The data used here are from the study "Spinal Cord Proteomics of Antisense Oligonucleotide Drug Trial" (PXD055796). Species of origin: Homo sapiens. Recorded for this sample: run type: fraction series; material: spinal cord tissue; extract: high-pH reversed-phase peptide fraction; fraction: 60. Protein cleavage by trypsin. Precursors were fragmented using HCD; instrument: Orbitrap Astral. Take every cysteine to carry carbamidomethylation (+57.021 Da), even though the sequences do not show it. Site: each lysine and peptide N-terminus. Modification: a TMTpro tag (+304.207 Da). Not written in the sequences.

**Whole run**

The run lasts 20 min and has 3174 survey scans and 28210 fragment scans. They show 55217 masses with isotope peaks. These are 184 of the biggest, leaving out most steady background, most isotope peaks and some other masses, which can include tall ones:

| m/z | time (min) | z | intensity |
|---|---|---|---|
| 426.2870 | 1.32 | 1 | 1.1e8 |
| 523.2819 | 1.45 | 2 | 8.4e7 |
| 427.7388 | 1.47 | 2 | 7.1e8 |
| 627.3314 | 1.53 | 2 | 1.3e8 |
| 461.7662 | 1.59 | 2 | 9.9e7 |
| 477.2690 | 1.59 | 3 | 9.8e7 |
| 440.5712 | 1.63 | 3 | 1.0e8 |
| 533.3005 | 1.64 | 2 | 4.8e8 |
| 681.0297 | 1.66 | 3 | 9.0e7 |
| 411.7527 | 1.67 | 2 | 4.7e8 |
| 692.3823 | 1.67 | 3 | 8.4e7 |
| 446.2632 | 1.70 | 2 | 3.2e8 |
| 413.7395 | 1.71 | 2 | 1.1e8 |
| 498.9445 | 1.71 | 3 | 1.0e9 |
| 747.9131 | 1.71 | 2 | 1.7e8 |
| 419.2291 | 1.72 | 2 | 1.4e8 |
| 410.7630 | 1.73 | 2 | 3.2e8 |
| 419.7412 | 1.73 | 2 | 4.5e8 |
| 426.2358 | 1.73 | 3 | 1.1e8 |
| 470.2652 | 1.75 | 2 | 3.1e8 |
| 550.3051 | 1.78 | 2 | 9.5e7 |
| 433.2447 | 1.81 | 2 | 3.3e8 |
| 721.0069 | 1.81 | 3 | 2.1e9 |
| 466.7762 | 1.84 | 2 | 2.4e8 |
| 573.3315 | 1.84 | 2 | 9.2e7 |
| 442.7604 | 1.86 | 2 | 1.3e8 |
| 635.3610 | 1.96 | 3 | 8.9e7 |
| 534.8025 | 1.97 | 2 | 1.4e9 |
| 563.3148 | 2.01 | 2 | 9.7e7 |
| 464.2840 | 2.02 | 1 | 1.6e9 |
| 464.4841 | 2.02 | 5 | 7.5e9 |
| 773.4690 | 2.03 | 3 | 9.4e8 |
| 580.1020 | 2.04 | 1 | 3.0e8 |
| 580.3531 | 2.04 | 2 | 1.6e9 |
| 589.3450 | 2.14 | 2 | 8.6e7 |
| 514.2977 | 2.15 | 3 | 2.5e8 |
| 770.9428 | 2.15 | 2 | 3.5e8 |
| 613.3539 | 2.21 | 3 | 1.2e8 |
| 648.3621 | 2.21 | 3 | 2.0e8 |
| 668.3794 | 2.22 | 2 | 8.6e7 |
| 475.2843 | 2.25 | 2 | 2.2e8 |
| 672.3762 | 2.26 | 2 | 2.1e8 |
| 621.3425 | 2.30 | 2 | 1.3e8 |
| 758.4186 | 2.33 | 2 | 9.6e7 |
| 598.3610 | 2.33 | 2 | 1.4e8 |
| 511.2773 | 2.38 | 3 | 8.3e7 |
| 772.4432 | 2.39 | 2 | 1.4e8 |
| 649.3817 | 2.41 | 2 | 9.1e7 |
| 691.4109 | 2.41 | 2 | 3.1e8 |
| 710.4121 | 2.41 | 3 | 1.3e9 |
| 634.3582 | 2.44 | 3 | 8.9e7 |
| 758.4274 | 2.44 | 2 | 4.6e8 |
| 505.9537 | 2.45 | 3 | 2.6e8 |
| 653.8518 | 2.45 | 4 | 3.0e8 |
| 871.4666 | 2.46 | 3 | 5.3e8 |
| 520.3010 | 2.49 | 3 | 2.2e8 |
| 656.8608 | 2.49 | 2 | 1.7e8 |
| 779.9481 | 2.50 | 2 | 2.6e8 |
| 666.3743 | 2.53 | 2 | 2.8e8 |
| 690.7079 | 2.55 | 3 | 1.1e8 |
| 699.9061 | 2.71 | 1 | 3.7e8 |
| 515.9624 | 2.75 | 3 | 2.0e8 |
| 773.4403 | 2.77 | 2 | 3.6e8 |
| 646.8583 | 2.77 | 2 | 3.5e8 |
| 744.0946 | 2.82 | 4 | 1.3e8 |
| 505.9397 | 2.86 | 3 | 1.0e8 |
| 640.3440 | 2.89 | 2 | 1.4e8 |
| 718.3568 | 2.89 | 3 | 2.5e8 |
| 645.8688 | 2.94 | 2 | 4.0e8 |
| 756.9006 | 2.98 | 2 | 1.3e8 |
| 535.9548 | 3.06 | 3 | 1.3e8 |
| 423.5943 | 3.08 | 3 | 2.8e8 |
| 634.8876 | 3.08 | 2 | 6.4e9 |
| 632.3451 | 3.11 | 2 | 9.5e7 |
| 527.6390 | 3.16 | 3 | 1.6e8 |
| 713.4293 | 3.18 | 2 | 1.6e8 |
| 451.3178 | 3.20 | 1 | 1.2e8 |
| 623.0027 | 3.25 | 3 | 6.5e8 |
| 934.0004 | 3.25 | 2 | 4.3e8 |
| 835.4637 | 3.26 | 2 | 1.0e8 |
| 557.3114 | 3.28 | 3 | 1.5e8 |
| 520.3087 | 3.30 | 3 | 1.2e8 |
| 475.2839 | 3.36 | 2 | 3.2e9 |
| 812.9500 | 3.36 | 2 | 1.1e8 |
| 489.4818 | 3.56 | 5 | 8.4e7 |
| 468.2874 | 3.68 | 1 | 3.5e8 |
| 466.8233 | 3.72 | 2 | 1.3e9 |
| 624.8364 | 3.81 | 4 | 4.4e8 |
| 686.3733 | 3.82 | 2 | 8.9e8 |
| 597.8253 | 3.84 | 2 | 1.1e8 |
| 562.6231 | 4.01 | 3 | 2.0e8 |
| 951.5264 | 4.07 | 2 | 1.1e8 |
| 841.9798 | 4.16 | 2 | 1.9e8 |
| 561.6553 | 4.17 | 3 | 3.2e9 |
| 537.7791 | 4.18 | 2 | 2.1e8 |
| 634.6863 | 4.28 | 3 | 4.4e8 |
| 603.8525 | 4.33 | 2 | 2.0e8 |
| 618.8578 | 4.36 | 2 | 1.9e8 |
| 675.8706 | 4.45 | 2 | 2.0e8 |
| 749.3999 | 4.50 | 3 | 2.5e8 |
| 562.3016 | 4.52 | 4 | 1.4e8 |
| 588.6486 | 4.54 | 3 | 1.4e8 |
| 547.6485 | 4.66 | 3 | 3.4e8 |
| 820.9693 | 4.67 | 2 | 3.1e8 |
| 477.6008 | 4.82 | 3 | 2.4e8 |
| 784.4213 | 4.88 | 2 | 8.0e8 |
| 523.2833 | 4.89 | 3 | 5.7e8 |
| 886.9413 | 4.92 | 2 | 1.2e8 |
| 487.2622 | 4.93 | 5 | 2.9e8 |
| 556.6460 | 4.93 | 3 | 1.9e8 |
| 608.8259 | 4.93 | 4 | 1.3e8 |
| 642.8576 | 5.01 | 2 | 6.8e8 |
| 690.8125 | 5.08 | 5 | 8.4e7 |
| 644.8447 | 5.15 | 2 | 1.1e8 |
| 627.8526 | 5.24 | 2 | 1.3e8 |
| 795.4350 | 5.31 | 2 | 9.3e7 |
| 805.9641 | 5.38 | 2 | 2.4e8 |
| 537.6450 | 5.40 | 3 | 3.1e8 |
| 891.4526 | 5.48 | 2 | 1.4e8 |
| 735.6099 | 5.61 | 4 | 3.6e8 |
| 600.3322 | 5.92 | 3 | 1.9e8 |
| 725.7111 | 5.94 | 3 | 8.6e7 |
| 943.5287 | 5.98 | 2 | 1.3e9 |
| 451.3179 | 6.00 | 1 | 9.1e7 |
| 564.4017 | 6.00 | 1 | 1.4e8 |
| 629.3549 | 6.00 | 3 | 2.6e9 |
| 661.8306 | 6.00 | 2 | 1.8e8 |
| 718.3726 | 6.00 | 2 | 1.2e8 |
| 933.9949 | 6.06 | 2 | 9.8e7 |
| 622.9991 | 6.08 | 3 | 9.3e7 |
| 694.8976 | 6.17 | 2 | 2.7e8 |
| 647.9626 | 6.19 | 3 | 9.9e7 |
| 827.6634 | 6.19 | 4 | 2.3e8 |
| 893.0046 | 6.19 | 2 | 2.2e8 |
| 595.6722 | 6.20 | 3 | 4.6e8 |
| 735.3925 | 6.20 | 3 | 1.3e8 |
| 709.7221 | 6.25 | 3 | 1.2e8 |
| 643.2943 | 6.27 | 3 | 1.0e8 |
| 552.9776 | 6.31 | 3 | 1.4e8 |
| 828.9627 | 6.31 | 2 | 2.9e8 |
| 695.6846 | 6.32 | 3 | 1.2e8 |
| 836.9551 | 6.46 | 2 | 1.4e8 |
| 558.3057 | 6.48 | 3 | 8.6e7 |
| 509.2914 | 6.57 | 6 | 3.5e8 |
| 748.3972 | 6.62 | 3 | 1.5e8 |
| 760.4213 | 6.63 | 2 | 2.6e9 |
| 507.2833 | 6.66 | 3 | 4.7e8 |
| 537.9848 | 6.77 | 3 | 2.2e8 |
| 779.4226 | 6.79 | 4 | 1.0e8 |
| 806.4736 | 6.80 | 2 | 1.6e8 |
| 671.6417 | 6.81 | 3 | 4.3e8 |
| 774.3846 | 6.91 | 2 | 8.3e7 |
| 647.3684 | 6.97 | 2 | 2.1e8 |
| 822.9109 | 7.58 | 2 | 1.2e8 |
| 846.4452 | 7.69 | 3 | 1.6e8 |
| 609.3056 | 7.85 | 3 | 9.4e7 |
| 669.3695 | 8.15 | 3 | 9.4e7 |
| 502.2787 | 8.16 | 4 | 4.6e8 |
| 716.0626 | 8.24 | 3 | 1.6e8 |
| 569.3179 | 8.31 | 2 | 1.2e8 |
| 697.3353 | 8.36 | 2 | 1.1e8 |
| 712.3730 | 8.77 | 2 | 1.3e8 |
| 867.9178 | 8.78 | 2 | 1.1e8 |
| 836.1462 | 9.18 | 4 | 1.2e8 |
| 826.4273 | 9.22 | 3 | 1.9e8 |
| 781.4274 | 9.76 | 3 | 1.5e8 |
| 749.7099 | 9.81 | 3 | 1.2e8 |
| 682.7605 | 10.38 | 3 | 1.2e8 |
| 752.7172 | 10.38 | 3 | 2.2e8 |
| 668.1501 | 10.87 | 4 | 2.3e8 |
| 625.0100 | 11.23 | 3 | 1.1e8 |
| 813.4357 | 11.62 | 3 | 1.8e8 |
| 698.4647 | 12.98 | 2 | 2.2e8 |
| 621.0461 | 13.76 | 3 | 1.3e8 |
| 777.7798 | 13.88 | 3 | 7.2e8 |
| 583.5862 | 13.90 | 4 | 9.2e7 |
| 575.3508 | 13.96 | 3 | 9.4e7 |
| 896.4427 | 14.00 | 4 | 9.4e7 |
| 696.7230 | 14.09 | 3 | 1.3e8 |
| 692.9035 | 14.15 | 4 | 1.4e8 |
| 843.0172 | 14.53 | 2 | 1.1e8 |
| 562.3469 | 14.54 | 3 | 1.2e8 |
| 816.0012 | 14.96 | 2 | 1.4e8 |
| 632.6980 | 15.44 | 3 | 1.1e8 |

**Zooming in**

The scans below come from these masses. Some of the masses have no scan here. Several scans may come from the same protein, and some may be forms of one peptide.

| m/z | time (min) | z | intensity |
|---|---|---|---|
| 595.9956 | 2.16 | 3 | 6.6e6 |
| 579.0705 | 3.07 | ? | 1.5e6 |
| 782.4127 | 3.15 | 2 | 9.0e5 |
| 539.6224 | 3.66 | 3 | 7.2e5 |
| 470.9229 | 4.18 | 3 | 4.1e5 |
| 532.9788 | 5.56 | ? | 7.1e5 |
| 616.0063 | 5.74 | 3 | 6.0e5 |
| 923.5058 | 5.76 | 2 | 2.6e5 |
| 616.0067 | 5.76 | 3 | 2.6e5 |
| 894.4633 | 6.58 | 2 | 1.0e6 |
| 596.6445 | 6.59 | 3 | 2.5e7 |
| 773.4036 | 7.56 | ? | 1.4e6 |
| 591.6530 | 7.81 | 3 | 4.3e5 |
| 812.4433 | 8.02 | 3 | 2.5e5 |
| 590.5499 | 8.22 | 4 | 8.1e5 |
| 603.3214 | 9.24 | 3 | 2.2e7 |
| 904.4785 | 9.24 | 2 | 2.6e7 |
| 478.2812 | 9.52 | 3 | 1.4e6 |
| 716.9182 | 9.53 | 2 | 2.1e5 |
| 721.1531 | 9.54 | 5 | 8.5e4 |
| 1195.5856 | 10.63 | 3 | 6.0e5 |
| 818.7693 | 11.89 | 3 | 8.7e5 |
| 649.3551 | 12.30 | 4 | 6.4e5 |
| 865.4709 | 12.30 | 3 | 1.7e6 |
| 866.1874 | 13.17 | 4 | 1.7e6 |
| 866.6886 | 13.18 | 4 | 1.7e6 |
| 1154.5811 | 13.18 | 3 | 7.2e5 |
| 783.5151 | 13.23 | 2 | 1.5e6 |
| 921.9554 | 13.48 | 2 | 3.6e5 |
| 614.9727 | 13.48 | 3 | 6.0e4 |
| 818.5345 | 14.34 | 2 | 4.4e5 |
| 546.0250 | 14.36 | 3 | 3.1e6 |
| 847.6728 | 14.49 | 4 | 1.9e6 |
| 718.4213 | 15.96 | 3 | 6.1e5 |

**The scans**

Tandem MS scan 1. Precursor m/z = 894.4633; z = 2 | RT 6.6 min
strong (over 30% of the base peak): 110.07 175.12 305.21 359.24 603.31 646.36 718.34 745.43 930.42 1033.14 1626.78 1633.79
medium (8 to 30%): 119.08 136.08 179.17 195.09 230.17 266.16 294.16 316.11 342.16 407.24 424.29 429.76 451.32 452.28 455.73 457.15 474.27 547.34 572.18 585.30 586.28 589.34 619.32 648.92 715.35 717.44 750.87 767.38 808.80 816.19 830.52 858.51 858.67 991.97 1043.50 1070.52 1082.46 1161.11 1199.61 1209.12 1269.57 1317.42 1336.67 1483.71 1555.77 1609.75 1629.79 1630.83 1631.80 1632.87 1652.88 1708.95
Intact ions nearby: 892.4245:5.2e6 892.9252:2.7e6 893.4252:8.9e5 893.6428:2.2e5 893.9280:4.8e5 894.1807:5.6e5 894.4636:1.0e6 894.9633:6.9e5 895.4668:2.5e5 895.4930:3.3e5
Fragment ions:
- 175.12: y1
- 359.24: y3
- 474.27: y4
- 603.31: y5
- 718.34: y6
- 930.42: y8
- 1043.50: y9
- 1199.61: y11
- 1336.67: y12
- 452.28: b1
- 589.34: b2
- 646.36: b3
- 745.43: b4
- 858.51: b5
- 715.35: b10++
- 750.87: b11++
- 585.30: y5-H2O
- 586.28: y5-NH3
- 424.29: a1
- 717.44: a4
- 830.52: a5
- 195.09: internal HG
- 294.16: internal HGV
- 316.11: internal EDA
- 572.18: internal PDDED
- 110.07: immonium H
- 305.21: tag ion
Interpretation: FHGVLPDDEDALR
Assignment confidence: almost certain

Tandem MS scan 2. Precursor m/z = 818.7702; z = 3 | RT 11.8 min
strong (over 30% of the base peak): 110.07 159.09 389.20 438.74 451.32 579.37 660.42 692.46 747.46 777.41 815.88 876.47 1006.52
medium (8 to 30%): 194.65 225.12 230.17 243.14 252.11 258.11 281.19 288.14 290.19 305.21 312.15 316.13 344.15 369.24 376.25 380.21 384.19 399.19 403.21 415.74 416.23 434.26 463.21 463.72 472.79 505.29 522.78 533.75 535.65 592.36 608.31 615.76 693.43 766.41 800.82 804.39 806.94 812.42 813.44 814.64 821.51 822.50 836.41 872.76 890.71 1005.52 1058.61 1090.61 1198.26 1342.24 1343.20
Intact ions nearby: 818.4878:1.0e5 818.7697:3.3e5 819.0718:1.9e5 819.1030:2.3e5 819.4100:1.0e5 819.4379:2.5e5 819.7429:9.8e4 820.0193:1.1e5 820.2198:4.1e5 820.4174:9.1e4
Fragment ions:
- 451.32: y1
- 579.37: y2
- 290.19: y2++
- 692.46: y3
- 821.51: y4
- 376.25: b1
- 505.29: b2
- 777.41: b5
- 876.47: b6
- 1005.52: b7
- 344.15: internal LDD
- 159.09: immonium W
- 305.21: tag ion
Interpretation: AENTGVELDDVWELQK
Assignment confidence: almost certain

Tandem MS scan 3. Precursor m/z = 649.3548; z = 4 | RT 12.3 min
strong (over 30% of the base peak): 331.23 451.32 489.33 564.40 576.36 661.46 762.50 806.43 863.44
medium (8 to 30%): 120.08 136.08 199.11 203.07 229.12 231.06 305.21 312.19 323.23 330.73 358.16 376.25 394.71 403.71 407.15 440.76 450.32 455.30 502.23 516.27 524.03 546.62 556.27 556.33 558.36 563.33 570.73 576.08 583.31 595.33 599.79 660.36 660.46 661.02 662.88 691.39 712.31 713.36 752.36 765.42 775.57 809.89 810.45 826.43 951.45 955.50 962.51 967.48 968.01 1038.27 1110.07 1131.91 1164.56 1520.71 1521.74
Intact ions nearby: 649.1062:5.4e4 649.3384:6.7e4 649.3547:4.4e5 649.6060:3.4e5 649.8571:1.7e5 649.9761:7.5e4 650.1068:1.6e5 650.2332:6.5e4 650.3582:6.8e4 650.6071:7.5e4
Fragment ions:
- 451.32: y1
- 564.40: y2
- 661.46: y3
- 331.23: y3++
- 762.50: y4
- 1110.07: y18++
- 376.25: b1
- 489.33: b2
- 576.36: b3
- 691.39: b4
- 806.43: b5
- 863.44: b6
- 962.51: b7
- 1164.56: b9
- 1521.74: b12
- 558.36: b3-H2O
- 199.11: internal PT
- 203.07: internal SD
- 229.12: internal DL
- 231.06: internal DD
- 358.16: internal DLE
- 305.21: tag ion
Interpretation: ALSDDGVSDLEDPTLTPLK
Assignment confidence: almost certain

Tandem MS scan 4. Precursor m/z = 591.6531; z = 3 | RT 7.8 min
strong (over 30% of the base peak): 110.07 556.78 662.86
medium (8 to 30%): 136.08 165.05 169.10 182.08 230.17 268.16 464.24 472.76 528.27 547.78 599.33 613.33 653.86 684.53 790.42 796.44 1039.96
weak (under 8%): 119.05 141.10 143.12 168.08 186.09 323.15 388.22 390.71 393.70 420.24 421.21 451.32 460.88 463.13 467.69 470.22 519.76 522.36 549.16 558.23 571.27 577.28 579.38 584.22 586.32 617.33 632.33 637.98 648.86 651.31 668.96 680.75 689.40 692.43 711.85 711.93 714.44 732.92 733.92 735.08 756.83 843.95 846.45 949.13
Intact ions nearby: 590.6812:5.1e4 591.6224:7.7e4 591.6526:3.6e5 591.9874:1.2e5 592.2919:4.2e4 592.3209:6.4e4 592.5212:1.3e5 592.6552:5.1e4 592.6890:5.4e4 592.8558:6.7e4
Fragment ions:
- 182.08: y1
- 790.42: b5
- 464.24: b6++
- 528.27: b7++
- 556.78: b8++
- 613.33: b9++
- 662.86: b10++
- 796.44: b13++
- 519.76: b7-NH3++
- 547.78: b8-H2O++
- 653.86: b10-H2O++
- 141.10: internal PA-CO
- 169.10: internal PA
- 186.09: internal QG
- 268.16: internal VPA
- 323.15: internal HQG
- 110.07: immonium H
- 136.08: immonium Y
Interpretation: VEAADHQGIVPAVY
Assignment confidence: almost certain

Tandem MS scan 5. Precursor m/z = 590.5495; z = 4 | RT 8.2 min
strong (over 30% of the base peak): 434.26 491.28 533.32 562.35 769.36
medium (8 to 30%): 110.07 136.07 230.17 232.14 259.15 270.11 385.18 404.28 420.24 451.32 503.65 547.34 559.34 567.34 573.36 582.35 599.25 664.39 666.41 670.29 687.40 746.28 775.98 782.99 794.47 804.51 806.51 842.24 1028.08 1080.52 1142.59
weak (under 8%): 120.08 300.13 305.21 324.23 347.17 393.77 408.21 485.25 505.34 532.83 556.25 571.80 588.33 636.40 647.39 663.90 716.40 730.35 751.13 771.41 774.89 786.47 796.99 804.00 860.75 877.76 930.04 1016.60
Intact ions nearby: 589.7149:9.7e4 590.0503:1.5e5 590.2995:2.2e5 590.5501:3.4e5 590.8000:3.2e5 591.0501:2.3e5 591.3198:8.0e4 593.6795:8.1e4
Fragment ions:
- 232.14: y2
- 347.17: y3
- 599.25: y5
- 300.13: y5++
- 670.29: y6
- 769.36: y7
- 385.18: y7++
- 1142.59: y10
- 571.80: y10++
- 434.26: b1
- 533.32: b2
- 687.40: b4
- 505.34: a2
- 270.11: internal GPD
- 110.07: immonium H
- 120.08: immonium F
- 305.21: tag ion
Interpretation: EVPGPDCRFLIVAHDDGR picked at isotope +2
Assignment confidence: highly likely

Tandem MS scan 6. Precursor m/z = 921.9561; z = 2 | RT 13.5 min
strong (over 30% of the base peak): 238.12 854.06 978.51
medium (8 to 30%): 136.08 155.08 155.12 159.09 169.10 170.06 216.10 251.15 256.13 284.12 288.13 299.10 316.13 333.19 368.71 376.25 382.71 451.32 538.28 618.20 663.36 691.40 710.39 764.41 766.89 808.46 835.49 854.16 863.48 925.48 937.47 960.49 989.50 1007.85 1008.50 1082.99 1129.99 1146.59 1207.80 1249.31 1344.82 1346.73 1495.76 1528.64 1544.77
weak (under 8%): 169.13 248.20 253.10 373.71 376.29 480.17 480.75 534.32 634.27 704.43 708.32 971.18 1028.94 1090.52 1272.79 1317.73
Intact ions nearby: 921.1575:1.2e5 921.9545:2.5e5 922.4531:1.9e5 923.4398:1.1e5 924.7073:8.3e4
Fragment ions:
- 376.25: b1
- 534.32: b3
- 663.36: b4
- 764.41: b5
- 863.48: b6
- 978.51: b7
- 1146.59: b9
- 1346.73: b11
- 960.49: b7-H2O
- 238.12: internal PAS-H2O
- 256.13: internal PAS
- 284.12: internal DPA
- 136.08: immonium Y
- 159.09: immonium W
Interpretation: ASAETVDPASLWEY
Assignment confidence: almost certain

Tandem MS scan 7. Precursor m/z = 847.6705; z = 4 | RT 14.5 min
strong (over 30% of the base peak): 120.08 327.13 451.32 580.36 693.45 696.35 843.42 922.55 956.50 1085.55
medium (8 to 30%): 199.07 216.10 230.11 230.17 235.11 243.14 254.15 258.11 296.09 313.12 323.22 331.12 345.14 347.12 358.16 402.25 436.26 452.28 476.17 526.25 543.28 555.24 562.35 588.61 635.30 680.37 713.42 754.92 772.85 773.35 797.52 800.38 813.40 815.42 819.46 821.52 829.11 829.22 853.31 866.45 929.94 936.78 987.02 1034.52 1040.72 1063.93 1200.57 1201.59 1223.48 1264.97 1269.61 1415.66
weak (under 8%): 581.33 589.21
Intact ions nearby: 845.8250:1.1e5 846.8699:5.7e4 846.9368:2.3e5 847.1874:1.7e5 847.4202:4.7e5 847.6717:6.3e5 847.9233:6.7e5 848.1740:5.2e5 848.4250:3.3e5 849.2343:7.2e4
Fragment ions:
- 451.32: y1
- 580.36: y2
- 693.45: y3
- 922.55: y5
- 452.28: b1
- 581.33: b2
- 696.35: b3
- 843.42: b4
- 956.50: b5
- 1085.55: b6
- 1200.57: b7
- 1415.66: b9
- 562.35: y2-H2O
- 402.25: y4-H2O++
- 1269.61: b8-H2O
- 815.42: a4
- 216.10: internal SQ
- 230.11: internal TQ
- 235.11: internal FS
- 243.14: internal LE
- 258.11: internal QE
- 313.12: internal DSQ-H2O
- 327.13: internal SQE-H2O
- 331.12: internal DSQ
- 345.14: internal SQE
- 347.12: internal SGSD
- 358.16: internal LED
- 120.08: immonium F
Interpretation: FEDFLEDSQESQVFSGSDITQLEK picked at isotope +1
Assignment confidence: highly likely

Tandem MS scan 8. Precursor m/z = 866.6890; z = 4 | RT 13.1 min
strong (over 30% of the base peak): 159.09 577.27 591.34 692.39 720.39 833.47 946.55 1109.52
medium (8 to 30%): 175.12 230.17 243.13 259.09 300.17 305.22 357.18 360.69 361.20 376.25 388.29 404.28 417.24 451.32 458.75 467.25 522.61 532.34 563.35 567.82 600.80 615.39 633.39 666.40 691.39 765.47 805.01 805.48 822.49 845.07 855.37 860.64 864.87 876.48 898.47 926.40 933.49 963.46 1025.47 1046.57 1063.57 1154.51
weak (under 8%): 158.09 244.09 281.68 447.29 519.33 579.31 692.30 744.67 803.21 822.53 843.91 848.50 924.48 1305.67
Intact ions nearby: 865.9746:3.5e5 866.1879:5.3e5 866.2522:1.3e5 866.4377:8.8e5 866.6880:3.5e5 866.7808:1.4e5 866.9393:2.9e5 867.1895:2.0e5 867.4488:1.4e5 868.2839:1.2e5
Fragment ions:
- 175.12: y1
- 577.27: y4
- 692.30: y5
- 855.37: y6
- 926.40: y7
- 1025.47: y8
- 1154.51: y9
- 376.25: b1
- 591.34: b3
- 720.39: b4
- 833.47: b5
- 946.55: b6
- 158.09: y1-NH3
- 563.35: a3
- 692.39: a4
- 805.48: a5
- 243.13: internal EL
- 244.09: internal NE
- 259.09: internal EE
- 300.17: internal IW
- 357.18: internal NEL
- 691.39: internal EKE
- 159.09: immonium W
- 305.22: tag ion
Interpretation: ATNELIWLNEKEEEEVAYDWSER picked at isotope +2
Assignment confidence: almost certain

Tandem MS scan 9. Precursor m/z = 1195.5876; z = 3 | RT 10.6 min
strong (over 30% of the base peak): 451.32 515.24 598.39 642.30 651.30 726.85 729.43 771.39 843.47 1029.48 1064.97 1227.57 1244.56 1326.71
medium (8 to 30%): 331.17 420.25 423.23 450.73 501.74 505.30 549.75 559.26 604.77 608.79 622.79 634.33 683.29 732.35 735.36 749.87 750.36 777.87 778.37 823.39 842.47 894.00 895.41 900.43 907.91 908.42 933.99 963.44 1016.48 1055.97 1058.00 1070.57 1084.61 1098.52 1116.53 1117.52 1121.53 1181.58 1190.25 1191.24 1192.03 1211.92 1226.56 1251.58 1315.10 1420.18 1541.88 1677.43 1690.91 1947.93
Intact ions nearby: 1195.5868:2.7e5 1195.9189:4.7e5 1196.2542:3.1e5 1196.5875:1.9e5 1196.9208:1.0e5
Fragment ions:
- 451.32: y1
- 598.39: y2
- 729.43: y3
- 843.47: y4
- 1084.61: y6
- 1326.71: y8
- 505.30: b2
- 634.33: b3
- 771.39: b4
- 900.43: b5
- 450.73: b5++
- 1029.48: b6
- 515.24: b6++
- 1116.53: b7
- 1244.56: b8
- 622.79: b8++
- 651.30: b9++
- 777.87: b12++
- 907.91: b14++
- 1315.10: b21++
- 1098.52: b7-H2O
- 549.75: b7-H2O++
- 1226.56: b8-H2O
- 642.30: b9-H2O++
- 1064.97: b17-NH3++
- 1121.53: b18-NH3++
- 1420.18: b23-NH3++
- 778.37: b12++ iso1
- 908.42: b14++ iso1
- 1227.57: b8-H2O iso1
Interpretation: AEEHEESQGPVGMETETINQQLNMFK
Assignment confidence: almost certain

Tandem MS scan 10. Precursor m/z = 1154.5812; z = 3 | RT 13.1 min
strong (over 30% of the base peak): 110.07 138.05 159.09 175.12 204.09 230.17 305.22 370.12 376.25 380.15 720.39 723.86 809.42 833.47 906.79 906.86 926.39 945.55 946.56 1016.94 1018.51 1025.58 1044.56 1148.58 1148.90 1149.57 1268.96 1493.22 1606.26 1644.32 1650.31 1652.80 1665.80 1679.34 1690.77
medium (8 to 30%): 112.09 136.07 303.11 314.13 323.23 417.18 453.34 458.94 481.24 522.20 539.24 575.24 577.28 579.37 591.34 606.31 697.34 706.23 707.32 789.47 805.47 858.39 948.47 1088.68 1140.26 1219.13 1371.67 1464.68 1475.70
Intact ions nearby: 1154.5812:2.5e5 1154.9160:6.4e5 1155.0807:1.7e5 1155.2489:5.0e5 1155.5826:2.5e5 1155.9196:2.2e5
Fragment ions:
- 175.12: y1
- 577.28: y4
- 926.39: y7
- 1371.67: y19++
- 1493.22: y21++
- 376.25: b1
- 591.34: b3
- 720.39: b4
- 833.47: b5
- 946.56: b6
- 1025.58: b12++
- 1219.13: b15++
- 1644.32: b22++
- 1148.58: p-H2O+++
- 1148.90: p-NH3+++
- 112.09: immonium R-NH3
- 136.07: immonium Y
- 159.09: immonium W
- 305.22: tag ion
Interpretation: ATNELIWLNEKEEEEVAYDWSER
Assignment confidence: almost certain

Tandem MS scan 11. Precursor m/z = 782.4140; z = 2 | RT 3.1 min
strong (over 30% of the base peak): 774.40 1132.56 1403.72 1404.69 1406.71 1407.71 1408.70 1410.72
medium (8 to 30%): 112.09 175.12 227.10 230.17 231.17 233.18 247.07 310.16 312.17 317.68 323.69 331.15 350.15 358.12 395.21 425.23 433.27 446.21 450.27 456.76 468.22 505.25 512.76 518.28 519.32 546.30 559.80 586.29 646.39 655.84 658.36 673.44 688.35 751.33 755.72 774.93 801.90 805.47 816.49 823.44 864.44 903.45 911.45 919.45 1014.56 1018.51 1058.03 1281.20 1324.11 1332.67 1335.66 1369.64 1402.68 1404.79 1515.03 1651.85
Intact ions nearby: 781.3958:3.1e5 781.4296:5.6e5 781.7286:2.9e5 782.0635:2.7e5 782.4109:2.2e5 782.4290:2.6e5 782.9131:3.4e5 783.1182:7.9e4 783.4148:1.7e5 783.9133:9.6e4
Fragment ions:
- 175.12: y1
- 505.25: y4
- 433.27: b1
- 816.49: b5
- 1332.67: b9
- 519.32: a2
- 112.09: immonium R-NH3
Interpretation: QNVAVNELCGR
Assignment confidence: more likely than not

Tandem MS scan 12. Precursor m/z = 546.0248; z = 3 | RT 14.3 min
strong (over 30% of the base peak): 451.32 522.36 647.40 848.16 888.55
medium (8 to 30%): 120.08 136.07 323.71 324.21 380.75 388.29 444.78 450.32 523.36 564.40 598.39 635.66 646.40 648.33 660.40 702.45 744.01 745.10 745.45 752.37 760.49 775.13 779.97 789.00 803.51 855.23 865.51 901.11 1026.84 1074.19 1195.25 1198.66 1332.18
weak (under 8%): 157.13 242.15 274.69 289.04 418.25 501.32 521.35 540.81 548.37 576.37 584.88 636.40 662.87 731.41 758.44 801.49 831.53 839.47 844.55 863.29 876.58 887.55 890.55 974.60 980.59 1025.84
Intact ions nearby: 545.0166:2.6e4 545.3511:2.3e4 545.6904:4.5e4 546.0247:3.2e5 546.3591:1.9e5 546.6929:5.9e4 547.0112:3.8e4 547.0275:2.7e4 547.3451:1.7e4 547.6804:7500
Fragment ions:
- 451.32: y1
- 522.36: y2
- 876.58: y6
- 576.37: b3
- 647.40: b4
- 760.49: b5
- 831.53: b6
- 888.55: b7
- 548.37: a3
- 242.15: internal LAG
Interpretation: LASALAGLIAK
Assignment confidence: almost certain

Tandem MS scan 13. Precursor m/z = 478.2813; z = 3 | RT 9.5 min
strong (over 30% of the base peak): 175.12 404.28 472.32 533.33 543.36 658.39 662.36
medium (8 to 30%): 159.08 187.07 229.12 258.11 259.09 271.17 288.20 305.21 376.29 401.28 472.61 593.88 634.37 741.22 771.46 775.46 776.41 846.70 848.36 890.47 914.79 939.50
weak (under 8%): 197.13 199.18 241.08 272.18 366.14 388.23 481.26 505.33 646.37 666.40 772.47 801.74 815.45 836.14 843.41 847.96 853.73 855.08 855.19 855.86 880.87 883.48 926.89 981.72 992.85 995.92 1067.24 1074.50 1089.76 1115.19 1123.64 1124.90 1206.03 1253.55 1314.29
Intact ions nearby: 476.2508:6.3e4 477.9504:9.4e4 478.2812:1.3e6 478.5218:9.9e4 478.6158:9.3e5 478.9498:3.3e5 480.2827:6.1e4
Fragment ions:
- 175.12: y1
- 288.20: y2
- 401.28: y3
- 472.32: y4
- 543.36: y5
- 272.18: y5++
- 658.39: y6
- 404.28: b1
- 533.33: b2
- 662.36: b3
- 890.47: b5
- 271.17: y2-NH3
- 883.48: y8-NH3
- 376.29: a1
- 505.33: a2
- 634.37: a3
- 159.08: internal DA-CO
- 187.07: internal DA
- 229.12: internal ID
- 258.11: internal DAA
- 305.21: tag ion
Interpretation: VEEIDAAILR
Assignment confidence: almost certain

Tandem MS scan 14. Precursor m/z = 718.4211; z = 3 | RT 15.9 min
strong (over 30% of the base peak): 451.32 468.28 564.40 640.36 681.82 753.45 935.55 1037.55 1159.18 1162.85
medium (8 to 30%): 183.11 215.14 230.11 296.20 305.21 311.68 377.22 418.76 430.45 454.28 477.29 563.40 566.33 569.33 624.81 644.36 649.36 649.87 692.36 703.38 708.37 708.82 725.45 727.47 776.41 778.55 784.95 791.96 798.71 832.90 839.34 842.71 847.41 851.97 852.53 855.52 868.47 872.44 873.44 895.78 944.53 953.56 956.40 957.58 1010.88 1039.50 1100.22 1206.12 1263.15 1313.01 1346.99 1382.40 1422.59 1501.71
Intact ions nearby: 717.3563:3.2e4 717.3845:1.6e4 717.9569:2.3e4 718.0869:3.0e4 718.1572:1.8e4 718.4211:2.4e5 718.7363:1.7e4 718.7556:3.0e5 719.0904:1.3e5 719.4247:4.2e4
Fragment ions:
- 451.32: y1
- 564.40: y2
- 727.47: y3
- 855.52: y4
- 468.28: b1
- 569.33: b2
- 640.36: b3
- 753.45: b4
- 953.56: b6
- 935.55: b6-H2O
- 725.45: a4
- 305.21: tag ion
Interpretation: YTALVTLMTQYIK
Assignment confidence: almost certain

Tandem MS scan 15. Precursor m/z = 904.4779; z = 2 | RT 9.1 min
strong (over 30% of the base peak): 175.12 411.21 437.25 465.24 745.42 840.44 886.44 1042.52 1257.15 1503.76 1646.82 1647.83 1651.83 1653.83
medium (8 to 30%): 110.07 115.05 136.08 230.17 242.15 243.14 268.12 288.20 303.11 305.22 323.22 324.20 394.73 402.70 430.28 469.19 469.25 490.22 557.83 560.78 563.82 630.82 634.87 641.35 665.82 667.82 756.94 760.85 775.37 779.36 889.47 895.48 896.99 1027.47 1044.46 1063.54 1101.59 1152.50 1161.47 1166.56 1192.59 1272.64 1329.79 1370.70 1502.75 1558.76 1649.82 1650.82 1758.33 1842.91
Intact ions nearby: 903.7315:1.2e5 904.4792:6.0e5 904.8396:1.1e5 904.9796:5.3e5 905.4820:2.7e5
Fragment ions:
- 175.12: y1
- 288.20: y2
- 745.42: y6
- 1101.59: y9
- 465.24: b1
- 1063.54: b6
- 1192.59: b7
- 1502.75: b10-H2O
- 1503.76: b10-NH3
- 437.25: a1
- 895.48: p-H2O++
Interpretation: CIENLEELQSLR
Assignment confidence: almost certain

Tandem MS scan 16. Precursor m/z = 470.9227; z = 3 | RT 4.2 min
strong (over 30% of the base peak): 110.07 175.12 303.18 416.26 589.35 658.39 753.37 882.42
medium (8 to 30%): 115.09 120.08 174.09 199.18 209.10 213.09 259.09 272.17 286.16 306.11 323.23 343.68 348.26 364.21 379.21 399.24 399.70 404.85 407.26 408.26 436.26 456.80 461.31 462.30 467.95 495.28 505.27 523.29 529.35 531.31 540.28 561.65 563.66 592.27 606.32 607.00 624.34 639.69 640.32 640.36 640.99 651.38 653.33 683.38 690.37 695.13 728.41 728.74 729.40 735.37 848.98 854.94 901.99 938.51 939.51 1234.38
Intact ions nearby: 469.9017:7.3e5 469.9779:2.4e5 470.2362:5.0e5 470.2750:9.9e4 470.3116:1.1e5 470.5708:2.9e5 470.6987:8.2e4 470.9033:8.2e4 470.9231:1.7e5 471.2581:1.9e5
Fragment ions:
- 175.12: y1
- 303.18: y2
- 416.26: y3
- 529.35: y4
- 658.39: y5
- 436.26: b1
- 523.29: b2
- 624.34: b3
- 753.37: b4
- 882.42: b5
- 399.24: y3-NH3
- 505.27: b2-H2O
- 606.32: b3-H2O
- 735.37: b4-H2O
- 408.26: a1
Interpretation: MSTEEIIQR
Assignment confidence: almost certain

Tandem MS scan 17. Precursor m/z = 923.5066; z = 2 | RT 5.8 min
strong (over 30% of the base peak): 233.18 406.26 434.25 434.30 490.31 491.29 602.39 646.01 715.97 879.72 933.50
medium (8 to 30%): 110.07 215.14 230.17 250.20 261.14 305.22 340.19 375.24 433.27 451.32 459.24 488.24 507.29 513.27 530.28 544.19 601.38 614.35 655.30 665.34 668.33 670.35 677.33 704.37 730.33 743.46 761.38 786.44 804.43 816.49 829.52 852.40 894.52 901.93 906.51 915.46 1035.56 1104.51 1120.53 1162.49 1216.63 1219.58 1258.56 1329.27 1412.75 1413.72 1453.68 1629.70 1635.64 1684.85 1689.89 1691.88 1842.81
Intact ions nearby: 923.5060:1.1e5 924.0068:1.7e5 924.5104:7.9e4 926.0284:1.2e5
Fragment ions:
- 451.32: y1
- 915.46: y5
- 1216.63: y8
- 1412.75: y10
- 434.25: b1
- 743.46: b4
- 406.26: a1
Interpretation: EPVLTSEDYGK
Assignment confidence: almost certain

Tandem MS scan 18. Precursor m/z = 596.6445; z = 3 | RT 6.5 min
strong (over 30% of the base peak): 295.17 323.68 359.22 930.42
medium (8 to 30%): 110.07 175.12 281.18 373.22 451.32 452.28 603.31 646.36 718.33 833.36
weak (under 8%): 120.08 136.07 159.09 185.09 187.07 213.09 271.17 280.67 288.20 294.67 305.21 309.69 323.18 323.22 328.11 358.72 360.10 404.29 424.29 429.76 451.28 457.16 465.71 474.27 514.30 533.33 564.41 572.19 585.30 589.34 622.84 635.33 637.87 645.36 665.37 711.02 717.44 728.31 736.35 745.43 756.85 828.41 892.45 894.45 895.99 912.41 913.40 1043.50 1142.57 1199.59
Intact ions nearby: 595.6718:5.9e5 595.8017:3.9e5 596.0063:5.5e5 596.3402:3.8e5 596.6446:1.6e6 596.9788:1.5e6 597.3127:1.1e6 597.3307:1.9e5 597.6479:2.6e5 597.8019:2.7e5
Same neutral mass as scan 1, at another charge and at about the same time. The peaks in common include scan 1's b4, y1, y4, y5, y6, y8, y9 and y11.
Fragment ions:
- 175.12: y1
- 288.20: y2
- 474.27: y4
- 603.31: y5
- 718.33: y6
- 833.36: y7
- 930.42: y8
- 465.71: y8++
- 1043.50: y9
- 1142.57: y10
- 1199.59: y11
- 452.28: b1
- 589.34: b2
- 295.17: b2++
- 646.36: b3
- 323.68: b3++
- 745.43: b4
- 373.22: b4++
- 429.76: b5++
- 271.17: y2-NH3
- 585.30: y5-H2O
- 912.41: y8-H2O
- 424.29: a1
- 717.44: a4
- 185.09: internal PD-CO
- 187.07: internal DA
- 213.09: internal PD
- 328.11: internal PDD
- 360.10: internal DDE
- 457.16: internal PDDE
- 572.19: internal PDDED
- 110.07: immonium H
- 120.08: immonium F
- 305.21: tag ion
Interpretation: FHGVLPDDEDALR
Assignment confidence: almost certain

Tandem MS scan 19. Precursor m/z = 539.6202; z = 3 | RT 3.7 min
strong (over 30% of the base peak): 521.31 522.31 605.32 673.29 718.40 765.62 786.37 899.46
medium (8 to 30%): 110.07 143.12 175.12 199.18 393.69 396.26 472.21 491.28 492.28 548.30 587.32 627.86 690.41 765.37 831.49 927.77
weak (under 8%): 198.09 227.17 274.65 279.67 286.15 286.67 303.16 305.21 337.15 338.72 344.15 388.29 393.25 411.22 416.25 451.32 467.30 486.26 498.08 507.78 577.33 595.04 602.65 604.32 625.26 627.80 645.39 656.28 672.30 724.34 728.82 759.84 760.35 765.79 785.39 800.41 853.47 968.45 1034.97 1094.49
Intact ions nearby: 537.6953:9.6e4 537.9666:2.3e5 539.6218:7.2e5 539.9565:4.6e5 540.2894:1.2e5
Fragment ions:
- 175.12: y1
- 673.29: y6
- 337.15: y6++
- 786.37: y7
- 393.69: y7++
- 899.46: y8
- 491.28: b2
- 548.30: b3
- 605.32: b4
- 718.40: b5
- 831.49: b6
- 286.15: y2-H2O
- 344.15: y3-NH3
- 472.21: y4-NH3
- 577.33: a4
- 690.41: a5
- 199.18: internal IL-CO
- 227.17: internal IL
- 411.22: internal LIN(-17.03)S
- 305.21: tag ion
Interpretation: GEGGILIN(-17.03)SQGER
Assignment confidence: about even
Other candidates: GEGGILINSQ(-17.03)GER (less likely)
Too few site-determining ions to place the modification firmly.

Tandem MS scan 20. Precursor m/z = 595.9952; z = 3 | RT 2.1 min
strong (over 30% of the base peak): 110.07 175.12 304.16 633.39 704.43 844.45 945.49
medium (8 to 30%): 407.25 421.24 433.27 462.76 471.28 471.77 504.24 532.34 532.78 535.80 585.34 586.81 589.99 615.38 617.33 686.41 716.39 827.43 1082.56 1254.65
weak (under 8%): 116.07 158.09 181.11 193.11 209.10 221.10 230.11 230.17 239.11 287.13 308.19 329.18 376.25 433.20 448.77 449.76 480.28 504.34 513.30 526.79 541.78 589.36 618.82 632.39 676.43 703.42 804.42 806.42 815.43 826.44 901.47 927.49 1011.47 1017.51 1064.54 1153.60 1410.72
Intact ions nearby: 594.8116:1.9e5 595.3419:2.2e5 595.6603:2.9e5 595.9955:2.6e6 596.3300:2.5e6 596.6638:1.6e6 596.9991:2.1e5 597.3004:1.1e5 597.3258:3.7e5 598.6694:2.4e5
Fragment ions:
- 175.12: y1
- 304.16: y2
- 433.20: y3
- 504.24: y4
- 617.33: y5
- 716.39: y6
- 844.45: y7
- 945.49: y8
- 1082.56: y9
- 541.78: y9++
- 1153.60: y10
- 1254.65: y11
- 1410.72: y13
- 376.25: b1
- 433.27: b2
- 532.34: b3
- 633.39: b4
- 704.43: b5
- 421.24: b6++
- 471.77: b7++
- 535.80: b8++
- 585.34: b9++
- 158.09: y1-NH3
- 287.13: y2-NH3
- 826.44: y7-H2O
- 827.43: y7-NH3
- 927.49: y8-H2O
- 1064.54: y9-H2O
- 532.78: y9-H2O++
- 618.82: y11-H2O++
- 615.38: b4-H2O
- 686.41: b5-H2O
- 462.76: b7-H2O++
- 526.79: b8-H2O++
- 504.34: a3
- 676.43: a5
- 589.99: p-H2O+++
- 181.11: internal AH-CO
- 209.10: internal AH
- 221.10: internal HT-H2O
- 230.11: internal TQ
- 239.11: internal HT
- 329.18: internal TQV
- 110.07: immonium H
Interpretation: AGVTAHTQVLAEER
Assignment confidence: almost certain

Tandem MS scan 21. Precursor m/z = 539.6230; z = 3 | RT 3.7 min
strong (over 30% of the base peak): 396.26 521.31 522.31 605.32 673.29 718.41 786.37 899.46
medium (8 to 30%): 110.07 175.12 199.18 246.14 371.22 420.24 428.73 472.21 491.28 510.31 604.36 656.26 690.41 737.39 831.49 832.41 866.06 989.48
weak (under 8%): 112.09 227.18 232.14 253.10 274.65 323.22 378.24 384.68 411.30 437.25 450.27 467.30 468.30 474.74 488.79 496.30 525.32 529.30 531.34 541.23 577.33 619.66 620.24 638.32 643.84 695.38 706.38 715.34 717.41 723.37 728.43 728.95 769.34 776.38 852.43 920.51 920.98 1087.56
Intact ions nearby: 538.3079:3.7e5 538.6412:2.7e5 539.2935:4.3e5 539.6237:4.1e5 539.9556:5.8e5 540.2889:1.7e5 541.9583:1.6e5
Fragment ions:
- 175.12: y1
- 673.29: y6
- 786.37: y7
- 899.46: y8
- 491.28: b2
- 605.32: b4
- 718.41: b5
- 831.49: b6
- 472.21: y4-NH3
- 656.26: y6-NH3
- 769.34: y7-NH3
- 384.68: y7-H2O++
- 577.33: a4
- 690.41: a5
- 199.18: internal IL-CO
- 227.18: internal IL
- 112.09: immonium R-NH3
Interpretation: GEGGILIN(-17.03)SQGER
Assignment confidence: less likely
Other candidates: GEGGILINSQ(-17.03)GER (less likely)
Too few site-determining ions to place the modification firmly.

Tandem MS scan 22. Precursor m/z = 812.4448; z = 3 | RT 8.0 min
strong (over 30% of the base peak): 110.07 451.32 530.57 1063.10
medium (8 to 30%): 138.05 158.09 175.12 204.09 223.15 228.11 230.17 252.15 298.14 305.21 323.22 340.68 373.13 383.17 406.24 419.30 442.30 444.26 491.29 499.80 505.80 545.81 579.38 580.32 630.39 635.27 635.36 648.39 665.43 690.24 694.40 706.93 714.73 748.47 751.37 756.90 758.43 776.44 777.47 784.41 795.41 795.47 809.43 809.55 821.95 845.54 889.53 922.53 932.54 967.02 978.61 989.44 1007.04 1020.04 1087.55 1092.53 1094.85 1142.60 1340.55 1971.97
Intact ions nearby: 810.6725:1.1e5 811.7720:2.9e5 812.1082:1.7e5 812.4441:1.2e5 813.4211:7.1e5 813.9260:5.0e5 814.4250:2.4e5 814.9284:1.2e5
Fragment ions:
- 451.32: y1
- 579.38: y2
- 694.40: y3
- 809.43: y4
- 922.53: y5
- 648.39: b3
- 776.44: b4
- 889.53: b5
- 758.43: b4-H2O
- 373.13: internal EQD
- 110.07: immonium H
- 305.21: tag ion
Interpretation: LETQLHLEQDLDDQK picked at isotope +2
Assignment confidence: almost certain

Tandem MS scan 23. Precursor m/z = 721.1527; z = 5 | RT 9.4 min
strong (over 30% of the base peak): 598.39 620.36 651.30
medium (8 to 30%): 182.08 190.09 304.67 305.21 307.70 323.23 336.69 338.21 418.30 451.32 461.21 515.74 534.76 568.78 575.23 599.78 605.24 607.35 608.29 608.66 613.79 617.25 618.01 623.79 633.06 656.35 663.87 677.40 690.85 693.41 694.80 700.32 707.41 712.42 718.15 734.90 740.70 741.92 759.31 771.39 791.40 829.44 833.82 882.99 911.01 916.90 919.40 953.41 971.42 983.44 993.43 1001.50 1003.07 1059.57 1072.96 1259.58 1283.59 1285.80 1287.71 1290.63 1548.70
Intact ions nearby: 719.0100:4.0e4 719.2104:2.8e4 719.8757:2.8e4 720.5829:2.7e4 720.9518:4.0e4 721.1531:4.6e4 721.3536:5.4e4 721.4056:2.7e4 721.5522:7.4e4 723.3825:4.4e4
Fragment ions:
- 451.32: y1
- 598.39: y2
- 771.39: b4
- 651.30: b9++
- 613.79: b8-H2O++
- 305.21: tag ion
Interpretation: AEEHEESQGPVGMETETINQQLNM(+15.99)FK picked at isotope +1
Assignment confidence: less likely
Other candidates: AEEHEESQGPVGM(+15.99)ETETINQQLNMFK picked at isotope +1 (less likely); AEEHEESQGP(+15.99)VGMETETINQQLNMFK picked at isotope +1 (less likely)
Too few site-determining ions to place the modification firmly.

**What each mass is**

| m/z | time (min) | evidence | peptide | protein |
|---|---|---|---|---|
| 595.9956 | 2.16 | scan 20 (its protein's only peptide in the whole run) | AGVTAHTQVLAEER | SEMA3B (rests on one peptide) |
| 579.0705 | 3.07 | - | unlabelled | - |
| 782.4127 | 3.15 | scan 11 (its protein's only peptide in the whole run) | QNVAVNELCGR (uncertain) | ZYX, if the peptide is right (rests on one peptide) |
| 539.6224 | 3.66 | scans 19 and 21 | GEGGILIN(-17.03)SQGER (only a guess) | SDHA, if the peptide is right |
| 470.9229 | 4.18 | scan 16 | MSTEEIIQR | PSMC3 |
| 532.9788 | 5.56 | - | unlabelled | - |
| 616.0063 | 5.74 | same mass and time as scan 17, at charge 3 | EPVLTSEDYGK | SPTA1 |
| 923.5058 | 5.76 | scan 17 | EPVLTSEDYGK | SPTA1 |
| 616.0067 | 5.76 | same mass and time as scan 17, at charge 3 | EPVLTSEDYGK | SPTA1 |
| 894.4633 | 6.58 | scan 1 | FHGVLPDDEDALR | DST |
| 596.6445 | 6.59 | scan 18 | FHGVLPDDEDALR | DST |
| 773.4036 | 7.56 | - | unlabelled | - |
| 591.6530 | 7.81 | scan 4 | VEAADHQGIVPAVY | SPTA1 |
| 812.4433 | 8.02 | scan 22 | LETQLHLEQDLDDQK picked at isotope +2 | DST |
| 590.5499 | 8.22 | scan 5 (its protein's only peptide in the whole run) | EVPGPDCRFLIVAHDDGR picked at isotope +2 | FSCN1 (rests on one peptide) |
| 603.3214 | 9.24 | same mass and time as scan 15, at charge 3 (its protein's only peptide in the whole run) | CIENLEELQSLR | PPP1R7 (rests on one peptide) |
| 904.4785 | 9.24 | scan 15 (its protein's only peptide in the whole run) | CIENLEELQSLR | PPP1R7 (rests on one peptide) |
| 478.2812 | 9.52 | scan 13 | VEEIDAAILR | DST |
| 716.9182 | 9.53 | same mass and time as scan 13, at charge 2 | VEEIDAAILR | DST |
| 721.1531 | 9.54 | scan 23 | AEEHEESQGPVGMETETINQQLNM(+15.99)FK picked at isotope +1 (only a guess) | DST, if the peptide is right |
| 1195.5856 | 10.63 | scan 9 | AEEHEESQGPVGMETETINQQLNMFK | DST |
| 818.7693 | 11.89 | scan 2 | AENTGVELDDVWELQK | SPTA1 |
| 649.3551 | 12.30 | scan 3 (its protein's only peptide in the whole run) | ALSDDGVSDLEDPTLTPLK | GSDME (rests on one peptide) |
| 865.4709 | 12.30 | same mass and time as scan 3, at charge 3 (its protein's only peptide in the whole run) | ALSDDGVSDLEDPTLTPLK | GSDME (rests on one peptide) |
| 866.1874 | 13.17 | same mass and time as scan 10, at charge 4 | ATNELIWLNEKEEEEVAYDWSER | DST |
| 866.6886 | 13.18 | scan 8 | ATNELIWLNEKEEEEVAYDWSER picked at isotope +2 | DST |
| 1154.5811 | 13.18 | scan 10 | ATNELIWLNEKEEEEVAYDWSER | DST |
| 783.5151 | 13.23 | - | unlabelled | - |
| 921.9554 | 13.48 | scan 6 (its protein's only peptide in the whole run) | ASAETVDPASLWEY | FSCN1 (rests on one peptide) |
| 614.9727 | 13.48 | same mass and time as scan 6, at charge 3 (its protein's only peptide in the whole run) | ASAETVDPASLWEY | FSCN1 (rests on one peptide) |
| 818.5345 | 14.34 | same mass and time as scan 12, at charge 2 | LASALAGLIAK | DST |
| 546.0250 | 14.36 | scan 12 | LASALAGLIAK | DST |
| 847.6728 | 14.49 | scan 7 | FEDFLEDSQESQVFSGSDITQLEK picked at isotope +1 | DST |
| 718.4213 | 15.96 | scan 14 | YTALVTLMTQYIK | DST |

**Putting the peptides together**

- Scans 1, 7, 8, 9, 10, 12, 13, 14, 18 and 22: 8 peptides of Dystonin (DST, Q03001). These scans cover residues 708-730, 1016-1039, 1407-1419, 3622-3636, 5300-5325, 5820-5829, 6947-6959 and 7026-7036 of its 7570 residues. Scan 23 may belong here too.
- Scans 2, 4 and 17: 3 peptides of Spectrin alpha chain, erythrocytic 1 (SPTA1, P02549). These scans cover residues 284-294, 1017-1030 and 1103-1118 of its 2419 residues.
- Scans 5 and 6: 2 peptides of Fascin (FSCN1, Q16658). These scans cover residues 83-100 and 480-493 of its 493 residues.